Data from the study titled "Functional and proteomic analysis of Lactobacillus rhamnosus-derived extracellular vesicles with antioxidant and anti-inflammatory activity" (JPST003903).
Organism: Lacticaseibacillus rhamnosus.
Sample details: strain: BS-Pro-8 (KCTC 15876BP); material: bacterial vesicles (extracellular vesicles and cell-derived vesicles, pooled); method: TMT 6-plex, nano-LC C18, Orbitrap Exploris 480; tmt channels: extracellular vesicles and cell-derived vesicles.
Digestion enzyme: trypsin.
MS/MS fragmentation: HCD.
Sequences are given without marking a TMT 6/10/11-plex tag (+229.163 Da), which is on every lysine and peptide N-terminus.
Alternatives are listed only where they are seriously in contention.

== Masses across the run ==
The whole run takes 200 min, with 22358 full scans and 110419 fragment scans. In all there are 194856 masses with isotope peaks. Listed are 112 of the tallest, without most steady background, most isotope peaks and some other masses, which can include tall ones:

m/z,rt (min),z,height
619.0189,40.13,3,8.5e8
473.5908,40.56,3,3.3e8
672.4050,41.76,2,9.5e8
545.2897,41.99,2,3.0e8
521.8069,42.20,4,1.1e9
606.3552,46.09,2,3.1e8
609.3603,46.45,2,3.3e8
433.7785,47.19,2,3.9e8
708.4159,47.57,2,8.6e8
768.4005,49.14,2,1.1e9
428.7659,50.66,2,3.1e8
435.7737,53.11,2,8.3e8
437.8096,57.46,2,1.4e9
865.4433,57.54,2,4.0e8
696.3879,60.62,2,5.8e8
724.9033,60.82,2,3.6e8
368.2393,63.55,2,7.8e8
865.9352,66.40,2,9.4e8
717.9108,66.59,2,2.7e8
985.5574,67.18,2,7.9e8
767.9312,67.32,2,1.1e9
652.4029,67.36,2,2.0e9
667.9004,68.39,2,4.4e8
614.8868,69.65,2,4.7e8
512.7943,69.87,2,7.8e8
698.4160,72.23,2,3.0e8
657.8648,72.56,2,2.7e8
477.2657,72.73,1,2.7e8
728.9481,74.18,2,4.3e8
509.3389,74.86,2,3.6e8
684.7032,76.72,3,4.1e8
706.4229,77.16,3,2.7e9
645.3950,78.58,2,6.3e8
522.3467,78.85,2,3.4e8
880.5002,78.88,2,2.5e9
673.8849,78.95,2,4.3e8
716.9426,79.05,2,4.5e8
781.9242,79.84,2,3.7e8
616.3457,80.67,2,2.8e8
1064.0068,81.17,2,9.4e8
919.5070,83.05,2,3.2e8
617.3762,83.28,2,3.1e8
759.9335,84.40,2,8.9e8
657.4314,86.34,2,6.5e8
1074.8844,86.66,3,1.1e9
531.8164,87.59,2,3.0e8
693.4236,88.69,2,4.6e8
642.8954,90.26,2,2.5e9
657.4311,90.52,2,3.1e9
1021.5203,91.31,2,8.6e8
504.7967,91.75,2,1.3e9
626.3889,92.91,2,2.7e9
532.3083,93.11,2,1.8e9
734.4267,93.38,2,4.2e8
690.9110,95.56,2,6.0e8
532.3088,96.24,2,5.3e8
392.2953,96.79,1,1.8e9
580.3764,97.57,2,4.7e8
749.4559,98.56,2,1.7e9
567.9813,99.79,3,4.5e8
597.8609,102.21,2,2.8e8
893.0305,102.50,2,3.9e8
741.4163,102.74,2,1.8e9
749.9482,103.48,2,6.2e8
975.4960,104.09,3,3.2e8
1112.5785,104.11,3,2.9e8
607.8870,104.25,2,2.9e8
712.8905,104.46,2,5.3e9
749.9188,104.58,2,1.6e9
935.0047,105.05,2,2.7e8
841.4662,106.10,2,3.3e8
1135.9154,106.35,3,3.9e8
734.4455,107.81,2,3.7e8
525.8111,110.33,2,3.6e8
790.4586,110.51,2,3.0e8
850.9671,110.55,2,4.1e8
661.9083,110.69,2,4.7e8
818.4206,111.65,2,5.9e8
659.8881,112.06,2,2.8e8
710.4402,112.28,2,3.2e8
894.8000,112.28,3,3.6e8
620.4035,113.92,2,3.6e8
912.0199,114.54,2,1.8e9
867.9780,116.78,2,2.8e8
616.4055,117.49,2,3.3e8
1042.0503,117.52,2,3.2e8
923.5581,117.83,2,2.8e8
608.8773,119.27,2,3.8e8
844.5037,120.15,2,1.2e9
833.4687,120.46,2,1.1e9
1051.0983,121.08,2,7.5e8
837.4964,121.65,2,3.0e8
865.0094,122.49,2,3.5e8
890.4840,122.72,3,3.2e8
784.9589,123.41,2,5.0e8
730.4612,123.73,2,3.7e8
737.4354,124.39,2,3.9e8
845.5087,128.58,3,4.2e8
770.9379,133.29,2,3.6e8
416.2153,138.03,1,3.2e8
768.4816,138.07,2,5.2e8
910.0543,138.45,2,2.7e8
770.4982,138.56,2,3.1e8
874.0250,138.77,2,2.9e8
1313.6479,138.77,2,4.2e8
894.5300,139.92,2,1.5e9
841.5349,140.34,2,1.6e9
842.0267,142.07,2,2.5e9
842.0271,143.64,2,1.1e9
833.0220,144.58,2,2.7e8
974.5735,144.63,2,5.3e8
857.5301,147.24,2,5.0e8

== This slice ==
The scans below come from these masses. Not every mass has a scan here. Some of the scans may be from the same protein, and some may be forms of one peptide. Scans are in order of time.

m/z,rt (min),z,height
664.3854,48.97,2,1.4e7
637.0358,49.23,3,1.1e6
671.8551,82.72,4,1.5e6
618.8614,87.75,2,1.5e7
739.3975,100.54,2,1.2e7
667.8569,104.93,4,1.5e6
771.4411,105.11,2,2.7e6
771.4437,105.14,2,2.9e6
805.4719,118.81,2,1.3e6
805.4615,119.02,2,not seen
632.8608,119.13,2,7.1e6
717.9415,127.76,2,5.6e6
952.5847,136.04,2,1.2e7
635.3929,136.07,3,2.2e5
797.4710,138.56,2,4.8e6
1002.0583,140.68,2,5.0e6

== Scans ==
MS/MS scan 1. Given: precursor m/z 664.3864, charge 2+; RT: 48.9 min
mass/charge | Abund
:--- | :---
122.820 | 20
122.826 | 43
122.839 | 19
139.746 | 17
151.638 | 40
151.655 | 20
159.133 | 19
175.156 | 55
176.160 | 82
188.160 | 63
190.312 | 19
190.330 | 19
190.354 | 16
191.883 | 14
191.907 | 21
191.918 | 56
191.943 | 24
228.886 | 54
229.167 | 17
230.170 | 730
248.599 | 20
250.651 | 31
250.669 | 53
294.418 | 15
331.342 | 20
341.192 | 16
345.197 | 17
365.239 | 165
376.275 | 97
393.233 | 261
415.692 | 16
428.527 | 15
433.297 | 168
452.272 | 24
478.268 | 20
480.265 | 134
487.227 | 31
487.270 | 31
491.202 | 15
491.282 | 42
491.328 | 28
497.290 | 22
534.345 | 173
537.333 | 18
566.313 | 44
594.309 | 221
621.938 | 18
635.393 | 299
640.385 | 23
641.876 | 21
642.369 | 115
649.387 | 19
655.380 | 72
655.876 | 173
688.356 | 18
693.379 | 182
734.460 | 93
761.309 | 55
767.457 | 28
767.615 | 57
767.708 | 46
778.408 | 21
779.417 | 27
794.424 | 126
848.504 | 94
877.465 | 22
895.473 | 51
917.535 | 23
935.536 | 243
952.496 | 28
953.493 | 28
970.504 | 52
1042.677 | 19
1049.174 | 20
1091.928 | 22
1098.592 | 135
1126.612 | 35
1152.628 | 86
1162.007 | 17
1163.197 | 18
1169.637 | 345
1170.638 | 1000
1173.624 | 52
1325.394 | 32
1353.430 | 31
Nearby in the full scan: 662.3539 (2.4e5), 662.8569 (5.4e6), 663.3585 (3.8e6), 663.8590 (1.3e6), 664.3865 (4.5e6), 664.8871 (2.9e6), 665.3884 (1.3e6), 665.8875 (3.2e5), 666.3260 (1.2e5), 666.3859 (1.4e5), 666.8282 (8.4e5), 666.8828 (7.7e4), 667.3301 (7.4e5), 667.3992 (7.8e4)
Proposed sequence: YSNVTTGK
Confidence: high
Next best: none
Source protein: CTP synthase (pyrG, A0A0E3CKW0)
Identified fragments: 230.170: tag ion, 365.239: a1, 376.275: y1, 393.233: b1, 433.297: y2, 452.272: a2, 480.265: b2, 534.345: y3, 566.313: a3, 594.309: b3, 635.393: y4, 655.380: precursor-18(2+), 655.876: precursor-17(2+), 693.379: b4, 734.460: y5, 794.424: b5, 848.504: y6, 877.465: b6-18, 895.473: b6, 935.536: y7, 952.496: b7, 953.493: b7+i

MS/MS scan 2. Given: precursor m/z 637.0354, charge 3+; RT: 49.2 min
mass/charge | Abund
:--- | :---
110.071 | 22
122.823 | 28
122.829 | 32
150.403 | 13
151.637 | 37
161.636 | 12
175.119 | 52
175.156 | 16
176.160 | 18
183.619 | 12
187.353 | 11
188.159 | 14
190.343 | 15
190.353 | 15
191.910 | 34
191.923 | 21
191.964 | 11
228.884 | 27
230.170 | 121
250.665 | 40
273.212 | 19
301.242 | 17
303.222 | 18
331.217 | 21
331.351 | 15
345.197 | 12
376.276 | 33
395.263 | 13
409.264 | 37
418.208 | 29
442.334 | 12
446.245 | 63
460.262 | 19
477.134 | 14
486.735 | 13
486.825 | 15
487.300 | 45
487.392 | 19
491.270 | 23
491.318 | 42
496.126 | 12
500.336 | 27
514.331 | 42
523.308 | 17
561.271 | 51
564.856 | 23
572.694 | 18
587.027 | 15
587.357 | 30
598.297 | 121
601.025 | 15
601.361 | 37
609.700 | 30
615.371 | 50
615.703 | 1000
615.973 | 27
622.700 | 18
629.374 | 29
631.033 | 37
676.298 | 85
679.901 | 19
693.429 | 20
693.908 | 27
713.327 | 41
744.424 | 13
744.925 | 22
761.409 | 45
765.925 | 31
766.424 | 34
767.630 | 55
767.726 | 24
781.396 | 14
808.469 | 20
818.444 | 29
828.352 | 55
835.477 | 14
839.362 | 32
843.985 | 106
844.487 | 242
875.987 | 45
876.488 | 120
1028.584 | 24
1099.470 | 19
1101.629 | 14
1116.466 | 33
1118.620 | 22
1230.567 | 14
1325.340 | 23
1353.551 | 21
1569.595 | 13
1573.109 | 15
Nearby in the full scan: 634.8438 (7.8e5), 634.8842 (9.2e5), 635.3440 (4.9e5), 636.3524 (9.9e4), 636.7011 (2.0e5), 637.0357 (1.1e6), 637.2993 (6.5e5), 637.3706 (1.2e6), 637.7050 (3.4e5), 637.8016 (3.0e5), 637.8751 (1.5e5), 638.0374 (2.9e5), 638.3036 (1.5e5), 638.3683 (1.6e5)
Proposed sequence: TEKPITEEM[+15.9949]K
Confidence: fairly high
Next best: none
Source protein: CTP synthase (pyrG, A0A0E3CKW0)
Identified fragments: 230.170: tag ion, 303.222: a1, 331.217: b1, 376.276: y1, 409.264: b3(2+), 460.262: b2, 514.331: b5(2+), 523.308: y2, 564.856: b6(2+), 615.703: precursor-64(3+), 629.374: b7(2+), 631.033: precursor-18(3+), 693.908: b8(2+), 781.396: y4, 818.444: y5-64, 1028.584: y7-64

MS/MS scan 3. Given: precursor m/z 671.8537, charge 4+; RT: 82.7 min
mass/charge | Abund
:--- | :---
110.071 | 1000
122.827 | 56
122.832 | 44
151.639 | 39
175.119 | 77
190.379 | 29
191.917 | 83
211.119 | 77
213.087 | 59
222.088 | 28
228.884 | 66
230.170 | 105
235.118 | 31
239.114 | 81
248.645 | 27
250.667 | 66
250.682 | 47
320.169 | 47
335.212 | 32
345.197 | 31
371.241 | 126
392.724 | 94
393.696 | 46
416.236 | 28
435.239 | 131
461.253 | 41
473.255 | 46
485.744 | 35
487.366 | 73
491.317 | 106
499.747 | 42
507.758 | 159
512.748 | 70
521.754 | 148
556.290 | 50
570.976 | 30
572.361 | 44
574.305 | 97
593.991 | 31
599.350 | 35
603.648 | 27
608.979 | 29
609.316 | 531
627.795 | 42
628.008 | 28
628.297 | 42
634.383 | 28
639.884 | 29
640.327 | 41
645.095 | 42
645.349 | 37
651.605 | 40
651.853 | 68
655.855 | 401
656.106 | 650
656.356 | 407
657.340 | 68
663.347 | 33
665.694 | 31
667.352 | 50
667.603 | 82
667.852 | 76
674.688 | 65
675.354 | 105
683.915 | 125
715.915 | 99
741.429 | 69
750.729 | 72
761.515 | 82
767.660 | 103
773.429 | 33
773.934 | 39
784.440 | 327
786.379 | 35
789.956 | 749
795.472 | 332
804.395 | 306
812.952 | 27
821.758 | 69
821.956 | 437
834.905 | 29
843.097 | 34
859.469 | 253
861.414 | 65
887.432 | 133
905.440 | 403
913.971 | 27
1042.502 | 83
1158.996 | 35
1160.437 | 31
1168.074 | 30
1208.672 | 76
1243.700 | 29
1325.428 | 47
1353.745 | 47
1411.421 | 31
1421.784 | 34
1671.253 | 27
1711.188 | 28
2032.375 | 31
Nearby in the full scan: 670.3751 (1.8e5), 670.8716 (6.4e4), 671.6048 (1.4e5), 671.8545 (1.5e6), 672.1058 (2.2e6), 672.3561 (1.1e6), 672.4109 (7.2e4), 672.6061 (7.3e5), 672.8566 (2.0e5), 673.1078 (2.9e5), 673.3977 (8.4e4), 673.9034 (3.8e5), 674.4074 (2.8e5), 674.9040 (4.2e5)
Proposed sequence: DAGTTETHPDVKDPVIDLM[+15.9949]R
Confidence: high
Next best: none
Source protein: CTP synthase (pyrG, A0A0E3CKW0)
Identified fragments: 110.071: imm(H), 175.119: y1, 211.119: int(TH-28), 213.087: int(PD), 230.170: tag ion, 235.118: int(HP), 239.114: int(TH), 345.197: b1, 371.241: y3-64, 416.236: b2, 435.239: y3, 473.255: b3, 512.748: b8-18(2+), 521.754: b8(2+), 556.290: b4-18, 570.976: b12(3+), 572.361: int(DVK), 574.305: b4, 593.991: y13(3+), 599.350: y5-64, 609.316: b13(3+), 627.795: b10(2+), 628.297: b10(2+)+i, 655.855: precursor-64(4+), 656.106: precursor-64(4+)+i, 656.356: precursor-64(4+)+2i, 657.340: b5-18, 663.347: y5, 667.352: precursor-18(4+), 667.603: precursor-17(4+), 667.852: precursor-17(4+)+i, 674.688: b15(3+), 675.354: b5, 683.915: y10-64(2+), 715.915: y10(2+), 741.429: y11-64(2+), 750.729: b17(3+), 773.429: y11(2+), 773.934: y11(2+)+i, 784.440: int(PDVKD), 786.379: b6-18, 789.956: y12-64(2+), 795.472: y7-64, 804.395: b6, 812.952: y12-18(2+), 821.956: y12(2+), 859.469: y7, 887.432: b7-18, 905.440: b7, 1042.502: b8

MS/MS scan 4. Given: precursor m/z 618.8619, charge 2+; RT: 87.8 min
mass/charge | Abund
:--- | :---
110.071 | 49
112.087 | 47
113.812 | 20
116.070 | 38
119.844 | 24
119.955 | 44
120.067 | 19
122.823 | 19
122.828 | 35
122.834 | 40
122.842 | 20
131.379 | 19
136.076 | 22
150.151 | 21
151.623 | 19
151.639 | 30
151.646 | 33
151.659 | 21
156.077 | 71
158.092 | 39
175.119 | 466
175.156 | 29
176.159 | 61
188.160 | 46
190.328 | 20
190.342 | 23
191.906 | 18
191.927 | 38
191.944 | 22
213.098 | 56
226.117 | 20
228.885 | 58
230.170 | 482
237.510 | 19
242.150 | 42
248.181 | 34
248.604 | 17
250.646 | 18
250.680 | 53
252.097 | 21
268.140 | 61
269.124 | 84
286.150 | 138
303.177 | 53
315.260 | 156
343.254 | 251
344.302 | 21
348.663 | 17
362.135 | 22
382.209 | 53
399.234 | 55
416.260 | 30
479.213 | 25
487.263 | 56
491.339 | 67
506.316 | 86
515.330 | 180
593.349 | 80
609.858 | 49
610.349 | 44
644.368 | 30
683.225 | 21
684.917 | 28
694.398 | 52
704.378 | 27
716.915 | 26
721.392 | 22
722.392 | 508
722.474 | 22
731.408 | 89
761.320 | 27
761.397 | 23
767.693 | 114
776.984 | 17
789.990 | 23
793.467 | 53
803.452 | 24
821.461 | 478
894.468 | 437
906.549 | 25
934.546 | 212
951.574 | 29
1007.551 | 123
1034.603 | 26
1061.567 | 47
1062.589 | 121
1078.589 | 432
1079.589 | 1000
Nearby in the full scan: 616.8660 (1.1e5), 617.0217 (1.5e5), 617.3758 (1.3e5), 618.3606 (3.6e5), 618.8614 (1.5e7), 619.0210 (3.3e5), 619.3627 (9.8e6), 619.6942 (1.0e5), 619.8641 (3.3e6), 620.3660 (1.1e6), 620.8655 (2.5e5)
Proposed sequence: IYSEVLQR
Confidence: high
Next best: none
Source protein: CTP synthase (pyrG, A0A0E3CKW0)
Identified fragments: 112.087: imm(R-17), 136.076: imm(Y), 158.092: y1-17, 175.119: y1, 230.170: tag ion, 242.150: int(LQ), 286.150: y2-17, 303.177: y2, 315.260: a1, 343.254: b1, 399.234: y3-17, 416.260: y3, 479.213: int(YSEV), 506.316: b2, 515.330: y4, 593.349: b3, 609.858: precursor-18(2+), 610.349: precursor-17(2+), 644.368: y5, 694.398: a4, 704.378: b4-18, 722.392: b4, 731.408: y6, 793.467: a5, 803.452: b5-18, 821.461: b5, 894.468: y7, 906.549: a6, 934.546: b6

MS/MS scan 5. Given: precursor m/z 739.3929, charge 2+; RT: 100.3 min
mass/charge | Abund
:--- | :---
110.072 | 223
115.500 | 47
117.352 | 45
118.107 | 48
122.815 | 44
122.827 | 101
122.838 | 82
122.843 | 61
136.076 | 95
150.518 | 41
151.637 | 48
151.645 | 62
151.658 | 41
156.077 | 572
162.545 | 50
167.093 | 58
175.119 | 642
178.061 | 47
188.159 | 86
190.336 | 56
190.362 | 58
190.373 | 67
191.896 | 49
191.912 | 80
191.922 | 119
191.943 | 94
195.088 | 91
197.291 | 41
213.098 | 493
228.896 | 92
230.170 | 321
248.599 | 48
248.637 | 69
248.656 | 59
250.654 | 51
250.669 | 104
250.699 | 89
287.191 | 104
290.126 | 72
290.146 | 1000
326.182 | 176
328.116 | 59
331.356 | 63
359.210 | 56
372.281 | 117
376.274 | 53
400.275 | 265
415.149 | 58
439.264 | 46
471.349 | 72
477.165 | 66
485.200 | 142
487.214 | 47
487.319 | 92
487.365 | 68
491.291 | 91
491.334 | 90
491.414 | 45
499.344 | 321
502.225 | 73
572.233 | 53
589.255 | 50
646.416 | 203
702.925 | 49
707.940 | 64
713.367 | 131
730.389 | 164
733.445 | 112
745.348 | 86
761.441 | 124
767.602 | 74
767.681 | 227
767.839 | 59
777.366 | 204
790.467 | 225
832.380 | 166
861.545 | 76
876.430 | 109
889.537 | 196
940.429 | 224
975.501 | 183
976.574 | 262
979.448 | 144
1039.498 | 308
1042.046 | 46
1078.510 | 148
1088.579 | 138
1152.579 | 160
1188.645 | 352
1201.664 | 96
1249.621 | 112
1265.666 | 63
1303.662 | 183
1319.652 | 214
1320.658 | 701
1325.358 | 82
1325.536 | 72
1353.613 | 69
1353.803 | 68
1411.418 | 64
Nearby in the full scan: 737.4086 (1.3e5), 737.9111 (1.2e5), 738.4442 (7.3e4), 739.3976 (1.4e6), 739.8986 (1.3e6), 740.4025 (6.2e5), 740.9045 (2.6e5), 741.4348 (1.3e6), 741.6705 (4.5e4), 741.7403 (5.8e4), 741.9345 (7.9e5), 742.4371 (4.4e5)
Proposed sequence: GLVFSGVSPDDR
Confidence: fairly high
Next best: none
Source protein: CTP synthase (pyrG, A0A0E3CKW0)
Identified fragments: 175.119: y1, 230.170: tag ion, 287.191: b1, 290.146: y2, 328.116: int(PDD), 372.281: a2, 400.275: b2, 415.149: int(SPDD), 471.349: a3, 485.200: y4-17, 499.344: b3, 502.225: y4, 572.233: y5-17, 589.255: y5, 646.416: b4, 730.389: precursor-18(2+), 733.445: b5, 745.348: y7, 790.467: b6, 832.380: y8, 861.545: a7, 889.537: b7, 976.574: b8, 979.448: y9, 1078.510: y10, 1188.645: b10, 1303.662: b11

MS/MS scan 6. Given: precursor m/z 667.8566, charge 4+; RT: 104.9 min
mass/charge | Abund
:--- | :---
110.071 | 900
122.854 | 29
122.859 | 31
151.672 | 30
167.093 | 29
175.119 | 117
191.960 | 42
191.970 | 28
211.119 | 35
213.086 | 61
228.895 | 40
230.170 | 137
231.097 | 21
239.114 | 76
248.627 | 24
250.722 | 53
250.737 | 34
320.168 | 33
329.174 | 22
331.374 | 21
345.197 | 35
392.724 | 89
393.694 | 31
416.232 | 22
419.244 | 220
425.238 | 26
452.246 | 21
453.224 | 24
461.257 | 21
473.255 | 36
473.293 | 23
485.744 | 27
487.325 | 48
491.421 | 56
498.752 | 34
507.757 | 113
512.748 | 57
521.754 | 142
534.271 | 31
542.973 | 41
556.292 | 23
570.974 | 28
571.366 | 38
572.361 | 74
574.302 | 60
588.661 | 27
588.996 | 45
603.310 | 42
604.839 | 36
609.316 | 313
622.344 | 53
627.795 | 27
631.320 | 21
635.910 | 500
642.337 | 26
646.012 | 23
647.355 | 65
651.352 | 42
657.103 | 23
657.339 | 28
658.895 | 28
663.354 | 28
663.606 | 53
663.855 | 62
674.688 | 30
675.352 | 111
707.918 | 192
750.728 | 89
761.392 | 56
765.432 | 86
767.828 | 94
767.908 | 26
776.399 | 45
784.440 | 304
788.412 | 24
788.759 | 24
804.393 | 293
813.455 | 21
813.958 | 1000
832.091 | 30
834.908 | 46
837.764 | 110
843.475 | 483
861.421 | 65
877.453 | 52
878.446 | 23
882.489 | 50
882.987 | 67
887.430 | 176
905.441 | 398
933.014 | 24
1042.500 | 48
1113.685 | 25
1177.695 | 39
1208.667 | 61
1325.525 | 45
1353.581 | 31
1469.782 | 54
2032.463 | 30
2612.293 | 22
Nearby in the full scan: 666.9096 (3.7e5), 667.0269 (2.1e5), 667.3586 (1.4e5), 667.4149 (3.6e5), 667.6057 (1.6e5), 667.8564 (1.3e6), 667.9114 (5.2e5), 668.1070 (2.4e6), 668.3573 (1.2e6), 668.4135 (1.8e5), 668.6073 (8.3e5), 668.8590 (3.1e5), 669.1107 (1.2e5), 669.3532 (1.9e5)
Compared with scan 3, the neutral mass is about 15.99 Da lighter. Recurring here: that scan's b8, b8(2+), b10(2+), b12(3+), b13(3+), b15(3+), b17(3+) and y1. Moved by the same mass, divided by the ion's charge: scan 3's y3 to 419.244, y5 to 647.355, y7 to 843.475, y10(2+) to 707.918, y11(2+) to 765.432.
Proposed sequence: DAGTTETHPDVKDPVIDLMR
Confidence: high
Next best: none
Source protein: CTP synthase (pyrG, A0A0E3CKW0)
Identified fragments: 110.071: imm(H), 175.119: y1, 211.119: int(TH-28), 213.086: int(PD), 230.170: tag ion, 231.097: int(TE), 239.114: int(TH), 345.197: b1, 416.232: b2, 419.244: y3, 425.238: int(DPVI), 473.255: b3, 473.293: int(KD), 512.748: b8-18(2+), 521.754: b8(2+), 534.271: y4, 542.973: y12(3+), 556.292: b4-18, 570.974: b12(3+), 572.361: int(DVK), 574.302: b4, 588.661: y13(3+), 588.996: y13(3+)+i, 609.316: b13(3+), 622.344: y14(3+), 627.795: b10(2+), 647.355: y5, 657.339: b5-18, 663.354: precursor-18(4+), 663.606: precursor-18(4+)+i, 663.855: precursor-18(4+)+2i, 674.688: b15(3+), 675.352: b5, 707.918: y10(2+), 750.728: b17(3+), 765.432: y11(2+), 776.399: a6, 784.440: int(PDVKD), 804.393: b6, 813.958: y12(2+), 843.475: y7, 882.489: y13(2+), 882.987: y13(2+)+i, 887.430: b7-18, 905.441: b7, 933.014: y14(2+), 1042.500: b8

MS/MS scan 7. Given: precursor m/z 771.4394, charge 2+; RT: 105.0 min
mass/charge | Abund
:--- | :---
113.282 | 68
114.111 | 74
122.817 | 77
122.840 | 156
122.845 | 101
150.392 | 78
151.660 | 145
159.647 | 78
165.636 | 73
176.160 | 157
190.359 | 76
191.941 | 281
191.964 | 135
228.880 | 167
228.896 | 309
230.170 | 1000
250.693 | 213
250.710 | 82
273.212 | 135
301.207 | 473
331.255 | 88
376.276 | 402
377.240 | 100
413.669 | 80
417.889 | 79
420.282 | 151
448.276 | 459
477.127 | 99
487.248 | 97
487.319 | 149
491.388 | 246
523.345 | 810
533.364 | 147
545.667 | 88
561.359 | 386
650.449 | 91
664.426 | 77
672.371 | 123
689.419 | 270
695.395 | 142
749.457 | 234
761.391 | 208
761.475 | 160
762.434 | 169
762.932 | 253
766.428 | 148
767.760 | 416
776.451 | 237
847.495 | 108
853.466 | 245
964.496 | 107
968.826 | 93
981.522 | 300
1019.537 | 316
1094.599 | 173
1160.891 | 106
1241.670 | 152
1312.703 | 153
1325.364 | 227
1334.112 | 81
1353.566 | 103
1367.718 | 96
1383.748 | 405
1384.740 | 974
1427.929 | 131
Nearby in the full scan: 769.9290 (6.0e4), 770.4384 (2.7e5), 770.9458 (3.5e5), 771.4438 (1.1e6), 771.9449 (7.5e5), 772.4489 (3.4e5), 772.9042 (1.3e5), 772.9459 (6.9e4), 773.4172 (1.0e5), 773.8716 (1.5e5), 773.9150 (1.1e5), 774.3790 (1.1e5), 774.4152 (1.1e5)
Proposed sequence: AFIQSAGDFK
Confidence: high
Next best: none
Source protein: CTP synthase (pyrG, A0A0E3CKW0)
Identified fragments: 230.170: tag ion, 273.212: a1, 301.207: b1, 376.276: y1, 420.282: a2, 448.276: b2, 523.345: y2, 533.364: a3, 561.359: b3, 689.419: b4, 695.395: y4, 762.434: precursor-18(2+), 762.932: precursor-17(2+), 766.428: y5, 776.451: b5, 847.495: b6, 853.466: y6, 964.496: y7-17, 981.522: y7, 1019.537: b8, 1094.599: y8, 1241.670: y9

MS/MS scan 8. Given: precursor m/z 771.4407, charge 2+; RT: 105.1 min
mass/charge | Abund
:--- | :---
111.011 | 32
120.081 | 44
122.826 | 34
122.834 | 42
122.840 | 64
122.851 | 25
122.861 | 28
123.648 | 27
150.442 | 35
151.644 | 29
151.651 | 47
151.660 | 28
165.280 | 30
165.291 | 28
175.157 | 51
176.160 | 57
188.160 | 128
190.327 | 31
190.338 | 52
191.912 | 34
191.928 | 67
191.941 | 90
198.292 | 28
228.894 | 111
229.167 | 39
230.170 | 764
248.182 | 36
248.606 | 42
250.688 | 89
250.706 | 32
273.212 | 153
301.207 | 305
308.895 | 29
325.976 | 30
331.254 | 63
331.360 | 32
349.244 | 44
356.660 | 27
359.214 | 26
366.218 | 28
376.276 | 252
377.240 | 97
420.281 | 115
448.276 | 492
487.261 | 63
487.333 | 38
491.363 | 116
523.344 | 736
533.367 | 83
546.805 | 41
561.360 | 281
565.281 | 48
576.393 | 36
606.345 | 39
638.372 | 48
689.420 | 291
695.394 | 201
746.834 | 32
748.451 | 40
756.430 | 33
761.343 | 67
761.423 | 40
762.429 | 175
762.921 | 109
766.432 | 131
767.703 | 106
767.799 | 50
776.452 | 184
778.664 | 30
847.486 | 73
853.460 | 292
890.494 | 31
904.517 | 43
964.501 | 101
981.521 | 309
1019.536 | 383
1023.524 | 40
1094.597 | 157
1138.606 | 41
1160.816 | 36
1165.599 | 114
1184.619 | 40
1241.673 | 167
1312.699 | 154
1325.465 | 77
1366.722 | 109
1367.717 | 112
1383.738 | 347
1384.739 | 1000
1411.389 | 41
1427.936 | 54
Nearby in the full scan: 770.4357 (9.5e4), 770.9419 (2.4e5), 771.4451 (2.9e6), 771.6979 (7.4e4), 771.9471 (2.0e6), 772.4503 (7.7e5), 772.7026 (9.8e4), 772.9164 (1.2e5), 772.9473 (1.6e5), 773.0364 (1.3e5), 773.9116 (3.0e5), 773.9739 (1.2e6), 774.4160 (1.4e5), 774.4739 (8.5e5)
Same precursor as scan 7 and at about the same time. The peaks in common include scan 7's y1, y2, y4, y5, y6, y7, y8 and y9.
Proposed sequence: AFIQSAGDFK
Confidence: high
Next best: none
Source protein: CTP synthase (pyrG, A0A0E3CKW0)
Identified fragments: 120.081: imm(F), 230.170: tag ion, 273.212: a1, 301.207: b1, 376.276: y1, 420.281: a2, 448.276: b2, 523.344: y2, 533.367: a3, 561.360: b3, 638.372: y3, 689.420: b4, 695.394: y4, 748.451: a5, 762.429: precursor-18(2+), 762.921: precursor-17(2+), 766.432: y5, 776.452: b5, 847.486: b6, 853.460: y6, 904.517: b7, 964.501: y7-17, 981.521: y7, 1019.536: b8, 1094.597: y8, 1241.673: y9

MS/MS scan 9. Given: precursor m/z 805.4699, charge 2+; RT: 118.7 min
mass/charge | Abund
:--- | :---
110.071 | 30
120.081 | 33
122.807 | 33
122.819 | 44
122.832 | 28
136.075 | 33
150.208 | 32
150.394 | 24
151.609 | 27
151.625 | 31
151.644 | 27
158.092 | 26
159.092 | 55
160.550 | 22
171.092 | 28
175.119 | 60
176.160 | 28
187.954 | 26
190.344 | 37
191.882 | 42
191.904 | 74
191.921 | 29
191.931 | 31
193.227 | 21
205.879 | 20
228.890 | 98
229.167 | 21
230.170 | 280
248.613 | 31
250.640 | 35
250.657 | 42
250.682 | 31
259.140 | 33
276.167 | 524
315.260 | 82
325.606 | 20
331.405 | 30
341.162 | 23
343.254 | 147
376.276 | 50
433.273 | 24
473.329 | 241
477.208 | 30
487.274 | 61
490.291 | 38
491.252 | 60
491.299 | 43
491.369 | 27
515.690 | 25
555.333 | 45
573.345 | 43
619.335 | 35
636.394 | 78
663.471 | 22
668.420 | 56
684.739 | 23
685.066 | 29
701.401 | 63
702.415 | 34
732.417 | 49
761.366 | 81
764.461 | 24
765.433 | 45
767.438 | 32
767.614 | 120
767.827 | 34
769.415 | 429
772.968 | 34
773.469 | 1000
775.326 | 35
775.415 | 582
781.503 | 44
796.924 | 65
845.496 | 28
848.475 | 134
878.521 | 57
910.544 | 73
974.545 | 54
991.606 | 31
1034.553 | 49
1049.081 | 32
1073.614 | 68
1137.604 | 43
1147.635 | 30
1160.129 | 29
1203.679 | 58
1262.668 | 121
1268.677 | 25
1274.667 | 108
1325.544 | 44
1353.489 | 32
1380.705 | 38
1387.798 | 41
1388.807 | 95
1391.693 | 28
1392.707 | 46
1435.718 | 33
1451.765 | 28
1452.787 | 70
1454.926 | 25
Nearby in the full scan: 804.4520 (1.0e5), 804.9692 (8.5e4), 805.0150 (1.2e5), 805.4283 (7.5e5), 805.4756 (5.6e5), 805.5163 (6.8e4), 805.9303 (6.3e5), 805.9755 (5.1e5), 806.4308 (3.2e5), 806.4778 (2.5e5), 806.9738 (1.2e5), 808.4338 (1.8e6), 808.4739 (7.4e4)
Proposed sequence: LM[+15.9949]EIIEYPK
Confidence: fairly high
Next best: none
Source protein: CTP synthase (pyrG, A0A0E3CKW0)
Identified fragments: 136.075: imm(Y), 230.170: tag ion, 315.260: a1, 343.254: b1, 376.276: y1, 473.329: y2, 490.291: b2, 555.333: b3-64, 619.335: b3, 636.394: y3, 668.420: b4-64, 732.417: b4, 765.433: y4, 773.469: precursor-64(2+), 781.503: b5-64, 845.496: b5, 878.521: y5, 910.544: b6-64, 974.545: b6, 991.606: y6, 1073.614: b7-64, 1137.604: b7, 1203.679: y8-64

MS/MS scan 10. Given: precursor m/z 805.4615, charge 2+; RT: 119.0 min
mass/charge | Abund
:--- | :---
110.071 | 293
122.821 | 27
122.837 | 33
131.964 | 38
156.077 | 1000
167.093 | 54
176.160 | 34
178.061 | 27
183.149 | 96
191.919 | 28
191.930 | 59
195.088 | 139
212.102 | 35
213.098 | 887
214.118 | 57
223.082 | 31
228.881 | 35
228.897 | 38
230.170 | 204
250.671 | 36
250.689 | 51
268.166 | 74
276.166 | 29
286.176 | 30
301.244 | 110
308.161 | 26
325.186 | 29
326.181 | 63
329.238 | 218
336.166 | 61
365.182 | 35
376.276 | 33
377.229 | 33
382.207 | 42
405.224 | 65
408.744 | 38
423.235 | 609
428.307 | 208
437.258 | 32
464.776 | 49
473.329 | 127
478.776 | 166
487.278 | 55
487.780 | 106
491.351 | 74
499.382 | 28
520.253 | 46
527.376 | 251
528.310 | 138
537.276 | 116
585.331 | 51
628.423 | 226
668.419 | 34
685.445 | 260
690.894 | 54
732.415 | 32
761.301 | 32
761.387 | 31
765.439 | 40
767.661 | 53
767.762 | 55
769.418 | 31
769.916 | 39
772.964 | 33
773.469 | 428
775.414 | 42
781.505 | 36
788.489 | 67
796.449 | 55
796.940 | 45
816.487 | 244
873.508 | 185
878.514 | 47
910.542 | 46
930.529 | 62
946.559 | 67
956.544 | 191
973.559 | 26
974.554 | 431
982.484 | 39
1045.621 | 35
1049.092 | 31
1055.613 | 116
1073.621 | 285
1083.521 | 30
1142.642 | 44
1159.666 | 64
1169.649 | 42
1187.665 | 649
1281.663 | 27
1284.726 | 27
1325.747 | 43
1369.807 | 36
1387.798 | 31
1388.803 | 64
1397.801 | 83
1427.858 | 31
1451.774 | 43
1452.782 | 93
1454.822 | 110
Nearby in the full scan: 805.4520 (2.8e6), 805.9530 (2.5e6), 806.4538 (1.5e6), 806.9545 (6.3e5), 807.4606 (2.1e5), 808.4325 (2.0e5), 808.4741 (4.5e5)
The same precursor as scan 9 and at about the same time. The peaks in common include that scan's b4, b6, y1, y2, y4 and y5.
Proposed sequence: LM[+15.9949]EIIEYPK
Confidence: fairly high
Next best: none
Source protein: CTP synthase (pyrG, A0A0E3CKW0)
Identified fragments: 230.170: tag ion, 376.276: y1, 473.329: y2, 668.419: b4-64, 732.415: b4, 765.439: y4, 773.469: precursor-64(2+), 781.505: b5-64, 796.449: precursor-18(2+), 796.940: precursor-17(2+), 878.514: y5, 910.542: b6-64, 956.544: b6-18, 974.554: b6

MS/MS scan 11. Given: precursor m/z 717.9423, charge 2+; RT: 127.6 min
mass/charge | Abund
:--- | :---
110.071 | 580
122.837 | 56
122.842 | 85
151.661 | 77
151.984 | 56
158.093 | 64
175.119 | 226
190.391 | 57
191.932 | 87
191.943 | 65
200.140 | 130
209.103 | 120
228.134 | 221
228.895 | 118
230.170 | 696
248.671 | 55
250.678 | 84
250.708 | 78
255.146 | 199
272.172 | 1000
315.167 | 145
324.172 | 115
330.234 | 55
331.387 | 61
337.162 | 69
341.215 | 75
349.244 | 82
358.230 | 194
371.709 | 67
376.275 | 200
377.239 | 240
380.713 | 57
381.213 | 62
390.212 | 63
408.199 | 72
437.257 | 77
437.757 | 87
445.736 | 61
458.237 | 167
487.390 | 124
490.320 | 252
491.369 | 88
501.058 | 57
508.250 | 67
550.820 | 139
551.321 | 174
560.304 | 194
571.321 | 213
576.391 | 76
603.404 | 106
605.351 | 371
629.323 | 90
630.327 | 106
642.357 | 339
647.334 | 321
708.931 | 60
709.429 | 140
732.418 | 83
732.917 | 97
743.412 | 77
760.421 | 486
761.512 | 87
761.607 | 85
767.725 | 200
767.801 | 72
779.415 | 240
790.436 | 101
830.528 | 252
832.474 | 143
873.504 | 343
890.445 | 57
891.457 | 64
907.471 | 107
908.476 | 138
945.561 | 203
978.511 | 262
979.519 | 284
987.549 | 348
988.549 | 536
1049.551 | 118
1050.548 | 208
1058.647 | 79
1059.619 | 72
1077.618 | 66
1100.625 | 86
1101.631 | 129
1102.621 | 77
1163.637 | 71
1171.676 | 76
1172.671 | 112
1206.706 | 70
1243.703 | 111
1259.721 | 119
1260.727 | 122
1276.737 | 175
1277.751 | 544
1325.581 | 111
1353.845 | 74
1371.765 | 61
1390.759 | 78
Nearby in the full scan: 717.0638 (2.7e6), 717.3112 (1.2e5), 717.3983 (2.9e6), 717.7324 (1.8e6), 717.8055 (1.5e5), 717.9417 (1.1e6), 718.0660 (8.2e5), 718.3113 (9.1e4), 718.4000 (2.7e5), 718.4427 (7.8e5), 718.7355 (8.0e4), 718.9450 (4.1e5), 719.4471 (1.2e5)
Proposed sequence: FIDINLNK
Confidence: fairly high
Next best: none
Source protein: CTP synthase (pyrG, A0A0E3CKW0)
Identified fragments: 230.170: tag ion, 349.244: a1, 376.275: y1, 377.239: b1, 490.320: b2, 603.404: y3, 605.351: b3, 708.931: precursor-18(2+), 709.429: precursor-17(2+), 830.528: y5, 832.474: b5, 945.561: b6, 1058.647: y7, 1059.619: b7

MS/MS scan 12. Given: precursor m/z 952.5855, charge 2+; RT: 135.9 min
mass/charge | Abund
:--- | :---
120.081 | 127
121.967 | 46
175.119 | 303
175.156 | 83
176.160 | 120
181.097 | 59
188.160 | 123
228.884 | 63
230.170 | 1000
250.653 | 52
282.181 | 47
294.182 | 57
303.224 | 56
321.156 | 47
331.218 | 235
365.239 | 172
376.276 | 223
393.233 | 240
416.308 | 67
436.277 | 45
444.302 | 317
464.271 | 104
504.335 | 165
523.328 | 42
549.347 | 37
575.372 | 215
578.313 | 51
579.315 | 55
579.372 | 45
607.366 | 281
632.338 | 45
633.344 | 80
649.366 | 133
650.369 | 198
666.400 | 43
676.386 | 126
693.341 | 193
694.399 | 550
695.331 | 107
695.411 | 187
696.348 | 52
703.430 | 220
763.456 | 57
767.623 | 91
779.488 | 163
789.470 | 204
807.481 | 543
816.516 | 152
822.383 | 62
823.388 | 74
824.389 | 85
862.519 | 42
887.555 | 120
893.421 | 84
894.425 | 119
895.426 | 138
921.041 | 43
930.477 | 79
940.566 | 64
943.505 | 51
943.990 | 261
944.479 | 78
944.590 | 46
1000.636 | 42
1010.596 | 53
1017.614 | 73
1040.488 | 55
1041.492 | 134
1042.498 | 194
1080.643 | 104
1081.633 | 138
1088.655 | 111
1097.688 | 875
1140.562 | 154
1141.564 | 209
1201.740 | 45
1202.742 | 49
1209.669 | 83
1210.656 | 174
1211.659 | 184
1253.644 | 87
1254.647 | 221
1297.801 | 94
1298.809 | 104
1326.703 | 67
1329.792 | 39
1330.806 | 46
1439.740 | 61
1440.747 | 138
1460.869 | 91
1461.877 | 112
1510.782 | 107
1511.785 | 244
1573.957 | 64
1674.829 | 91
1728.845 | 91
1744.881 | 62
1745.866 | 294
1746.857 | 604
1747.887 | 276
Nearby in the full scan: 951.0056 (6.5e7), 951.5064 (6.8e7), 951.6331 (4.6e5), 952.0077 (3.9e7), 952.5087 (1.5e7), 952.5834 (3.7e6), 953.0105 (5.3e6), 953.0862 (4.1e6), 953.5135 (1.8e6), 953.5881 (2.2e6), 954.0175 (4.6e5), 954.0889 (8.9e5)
Proposed sequence: TLYSIPLALQAQK
Confidence: high
Next best: none
Source protein: CTP synthase (pyrG, A0A0E3CKW0)
Identified fragments: 230.170: tag ion, 282.181: int(PLA), 303.224: a1, 331.218: b1, 376.276: y1, 416.308: a2, 444.302: b2, 504.335: y2, 523.328: int(PLALQ), 549.347: y8(2+), 575.372: y3, 579.372: a3, 607.366: b3, 666.400: a4, 676.386: b4-18, 694.399: b4, 703.430: y4, 779.488: a5, 789.470: b5-18, 807.481: b5, 816.516: y5, 887.555: y6, 1000.636: y7, 1017.614: b7, 1088.655: b8, 1097.688: y8, 1201.740: b9, 1202.742: b9+i, 1297.801: y10, 1298.809: y10+i, 1329.792: b10, 1330.806: b10+i, 1460.869: y11, 1461.877: y11+i, 1573.957: y12
Likely co-fragmented peptide: YANDEAFVIPTLYR [z=2] - 175.119: y1, 464.271: b2, 578.313: b3, 649.366: y5, 693.341: b4, 822.383: b5, 893.421: b6, 1040.488: b7

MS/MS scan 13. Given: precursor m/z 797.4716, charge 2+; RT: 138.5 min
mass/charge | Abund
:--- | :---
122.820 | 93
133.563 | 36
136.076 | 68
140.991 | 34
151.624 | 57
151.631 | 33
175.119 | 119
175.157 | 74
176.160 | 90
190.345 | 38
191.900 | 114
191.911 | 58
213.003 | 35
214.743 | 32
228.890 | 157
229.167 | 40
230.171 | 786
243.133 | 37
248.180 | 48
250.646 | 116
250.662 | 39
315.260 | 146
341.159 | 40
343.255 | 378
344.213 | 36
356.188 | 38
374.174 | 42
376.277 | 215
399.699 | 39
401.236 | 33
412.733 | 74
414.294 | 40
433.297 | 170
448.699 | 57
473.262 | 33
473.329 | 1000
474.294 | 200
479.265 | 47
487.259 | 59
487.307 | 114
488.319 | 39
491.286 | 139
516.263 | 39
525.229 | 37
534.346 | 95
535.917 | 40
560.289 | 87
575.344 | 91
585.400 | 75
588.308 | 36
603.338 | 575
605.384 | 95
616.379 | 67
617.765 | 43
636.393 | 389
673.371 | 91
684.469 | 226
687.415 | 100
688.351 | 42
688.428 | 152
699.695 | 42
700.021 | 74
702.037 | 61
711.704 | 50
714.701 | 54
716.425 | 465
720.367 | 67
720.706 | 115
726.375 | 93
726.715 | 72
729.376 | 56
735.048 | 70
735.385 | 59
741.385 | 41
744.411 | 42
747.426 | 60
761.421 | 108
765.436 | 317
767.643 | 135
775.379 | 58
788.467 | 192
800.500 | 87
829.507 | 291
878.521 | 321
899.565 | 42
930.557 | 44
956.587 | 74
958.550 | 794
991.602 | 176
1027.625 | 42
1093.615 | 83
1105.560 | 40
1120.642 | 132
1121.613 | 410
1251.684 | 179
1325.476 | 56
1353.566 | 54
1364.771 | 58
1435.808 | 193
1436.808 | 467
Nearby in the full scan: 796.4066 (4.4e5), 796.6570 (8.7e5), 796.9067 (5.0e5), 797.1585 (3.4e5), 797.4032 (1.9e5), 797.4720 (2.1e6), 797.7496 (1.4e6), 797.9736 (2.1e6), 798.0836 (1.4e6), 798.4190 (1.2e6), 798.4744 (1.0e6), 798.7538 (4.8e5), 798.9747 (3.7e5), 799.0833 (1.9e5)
Compared with scan 10, the neutral mass is about 15.98 Da lighter. The peaks in common include that scan's y1, y2, y4 and y5. Shifted by that mass: scan 10's b4 to 716.425.
Proposed sequence: LMEIIEYPK
Confidence: high
Next best: none
Source protein: CTP synthase (pyrG, A0A0E3CKW0)
Identified fragments: 136.076: imm(Y), 230.171: tag ion, 243.133: int(EI), 315.260: a1, 343.255: b1, 374.174: int(MEI), 376.277: y1, 473.329: y2, 474.294: b2, 487.259: int(MEII), 575.344: a3, 603.338: b3, 636.393: y3, 688.428: a4, 716.425: b4, 747.426: y4-18, 765.436: y4, 788.467: precursor-18(2+), 829.507: b5, 878.521: y5, 930.557: a6, 958.550: b6, 991.602: y6, 1093.615: a7, 1120.642: y7, 1121.613: b7, 1251.684: y8

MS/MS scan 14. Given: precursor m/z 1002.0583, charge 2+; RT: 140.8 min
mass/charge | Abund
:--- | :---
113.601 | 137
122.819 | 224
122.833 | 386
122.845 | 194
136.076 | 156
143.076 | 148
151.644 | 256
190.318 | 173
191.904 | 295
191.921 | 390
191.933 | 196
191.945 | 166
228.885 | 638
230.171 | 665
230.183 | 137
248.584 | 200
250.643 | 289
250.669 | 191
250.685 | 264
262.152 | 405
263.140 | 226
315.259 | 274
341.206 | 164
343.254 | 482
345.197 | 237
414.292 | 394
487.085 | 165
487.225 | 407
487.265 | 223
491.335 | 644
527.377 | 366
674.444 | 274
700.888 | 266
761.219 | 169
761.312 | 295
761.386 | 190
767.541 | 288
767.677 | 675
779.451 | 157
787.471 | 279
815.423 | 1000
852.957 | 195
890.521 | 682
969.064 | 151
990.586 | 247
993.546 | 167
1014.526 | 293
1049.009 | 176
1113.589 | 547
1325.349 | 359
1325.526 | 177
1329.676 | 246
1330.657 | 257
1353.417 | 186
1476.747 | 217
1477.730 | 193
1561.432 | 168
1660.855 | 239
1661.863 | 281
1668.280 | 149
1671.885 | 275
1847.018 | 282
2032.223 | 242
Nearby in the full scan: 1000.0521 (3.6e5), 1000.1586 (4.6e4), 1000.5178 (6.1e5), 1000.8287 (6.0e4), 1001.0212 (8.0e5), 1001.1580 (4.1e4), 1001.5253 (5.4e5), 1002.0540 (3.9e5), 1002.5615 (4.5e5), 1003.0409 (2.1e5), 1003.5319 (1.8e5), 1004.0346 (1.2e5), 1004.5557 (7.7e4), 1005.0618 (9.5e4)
Proposed sequence: IALFTDVPENAVIESR
Confidence: fairly high
Next best: none
Source protein: CTP synthase (pyrG, A0A0E3CKW0)
Identified fragments: 230.171: tag ion, 262.152: y2, 315.259: a1, 343.254: b1, 414.292: b2, 527.377: b3, 674.444: b4, 890.521: b6, 993.546: precursor-17(2+), 1014.526: y9, 1113.589: y10, 1329.676: y12, 1476.747: y13, 1660.855: y15, 1661.863: y15+i

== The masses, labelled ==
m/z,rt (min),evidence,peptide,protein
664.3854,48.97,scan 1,YSNVTTGK,pyrG
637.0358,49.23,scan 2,TEKPITEEM[+15.9949]K,pyrG
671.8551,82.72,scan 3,DAGTTETHPDVKDPVIDLM[+15.9949]R,pyrG
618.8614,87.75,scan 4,IYSEVLQR,pyrG
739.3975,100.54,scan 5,GLVFSGVSPDDR,pyrG
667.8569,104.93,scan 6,DAGTTETHPDVKDPVIDLMR,pyrG
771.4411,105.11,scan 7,AFIQSAGDFK,pyrG
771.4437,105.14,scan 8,AFIQSAGDFK,pyrG
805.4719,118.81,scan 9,LM[+15.9949]EIIEYPK,pyrG
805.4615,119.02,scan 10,LM[+15.9949]EIIEYPK,pyrG
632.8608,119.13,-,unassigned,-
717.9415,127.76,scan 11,FIDINLNK,pyrG
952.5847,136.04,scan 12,TLYSIPLALQAQK,pyrG
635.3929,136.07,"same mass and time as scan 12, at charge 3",TLYSIPLALQAQK,pyrG
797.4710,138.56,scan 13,LMEIIEYPK,pyrG
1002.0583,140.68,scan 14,IALFTDVPENAVIESR,pyrG

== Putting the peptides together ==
- Scans 1, 2, 3, 4, 5, 6, 7, 8, 9, 10, 11, 12, 13 and 14: 10 peptides of CTP synthase (pyrG, A0A0E3CKW0). These scans cover residues 78-101, 213-222, 225-240, 244-256, 400-419, 478-498 and 524-533 of its 534 residues.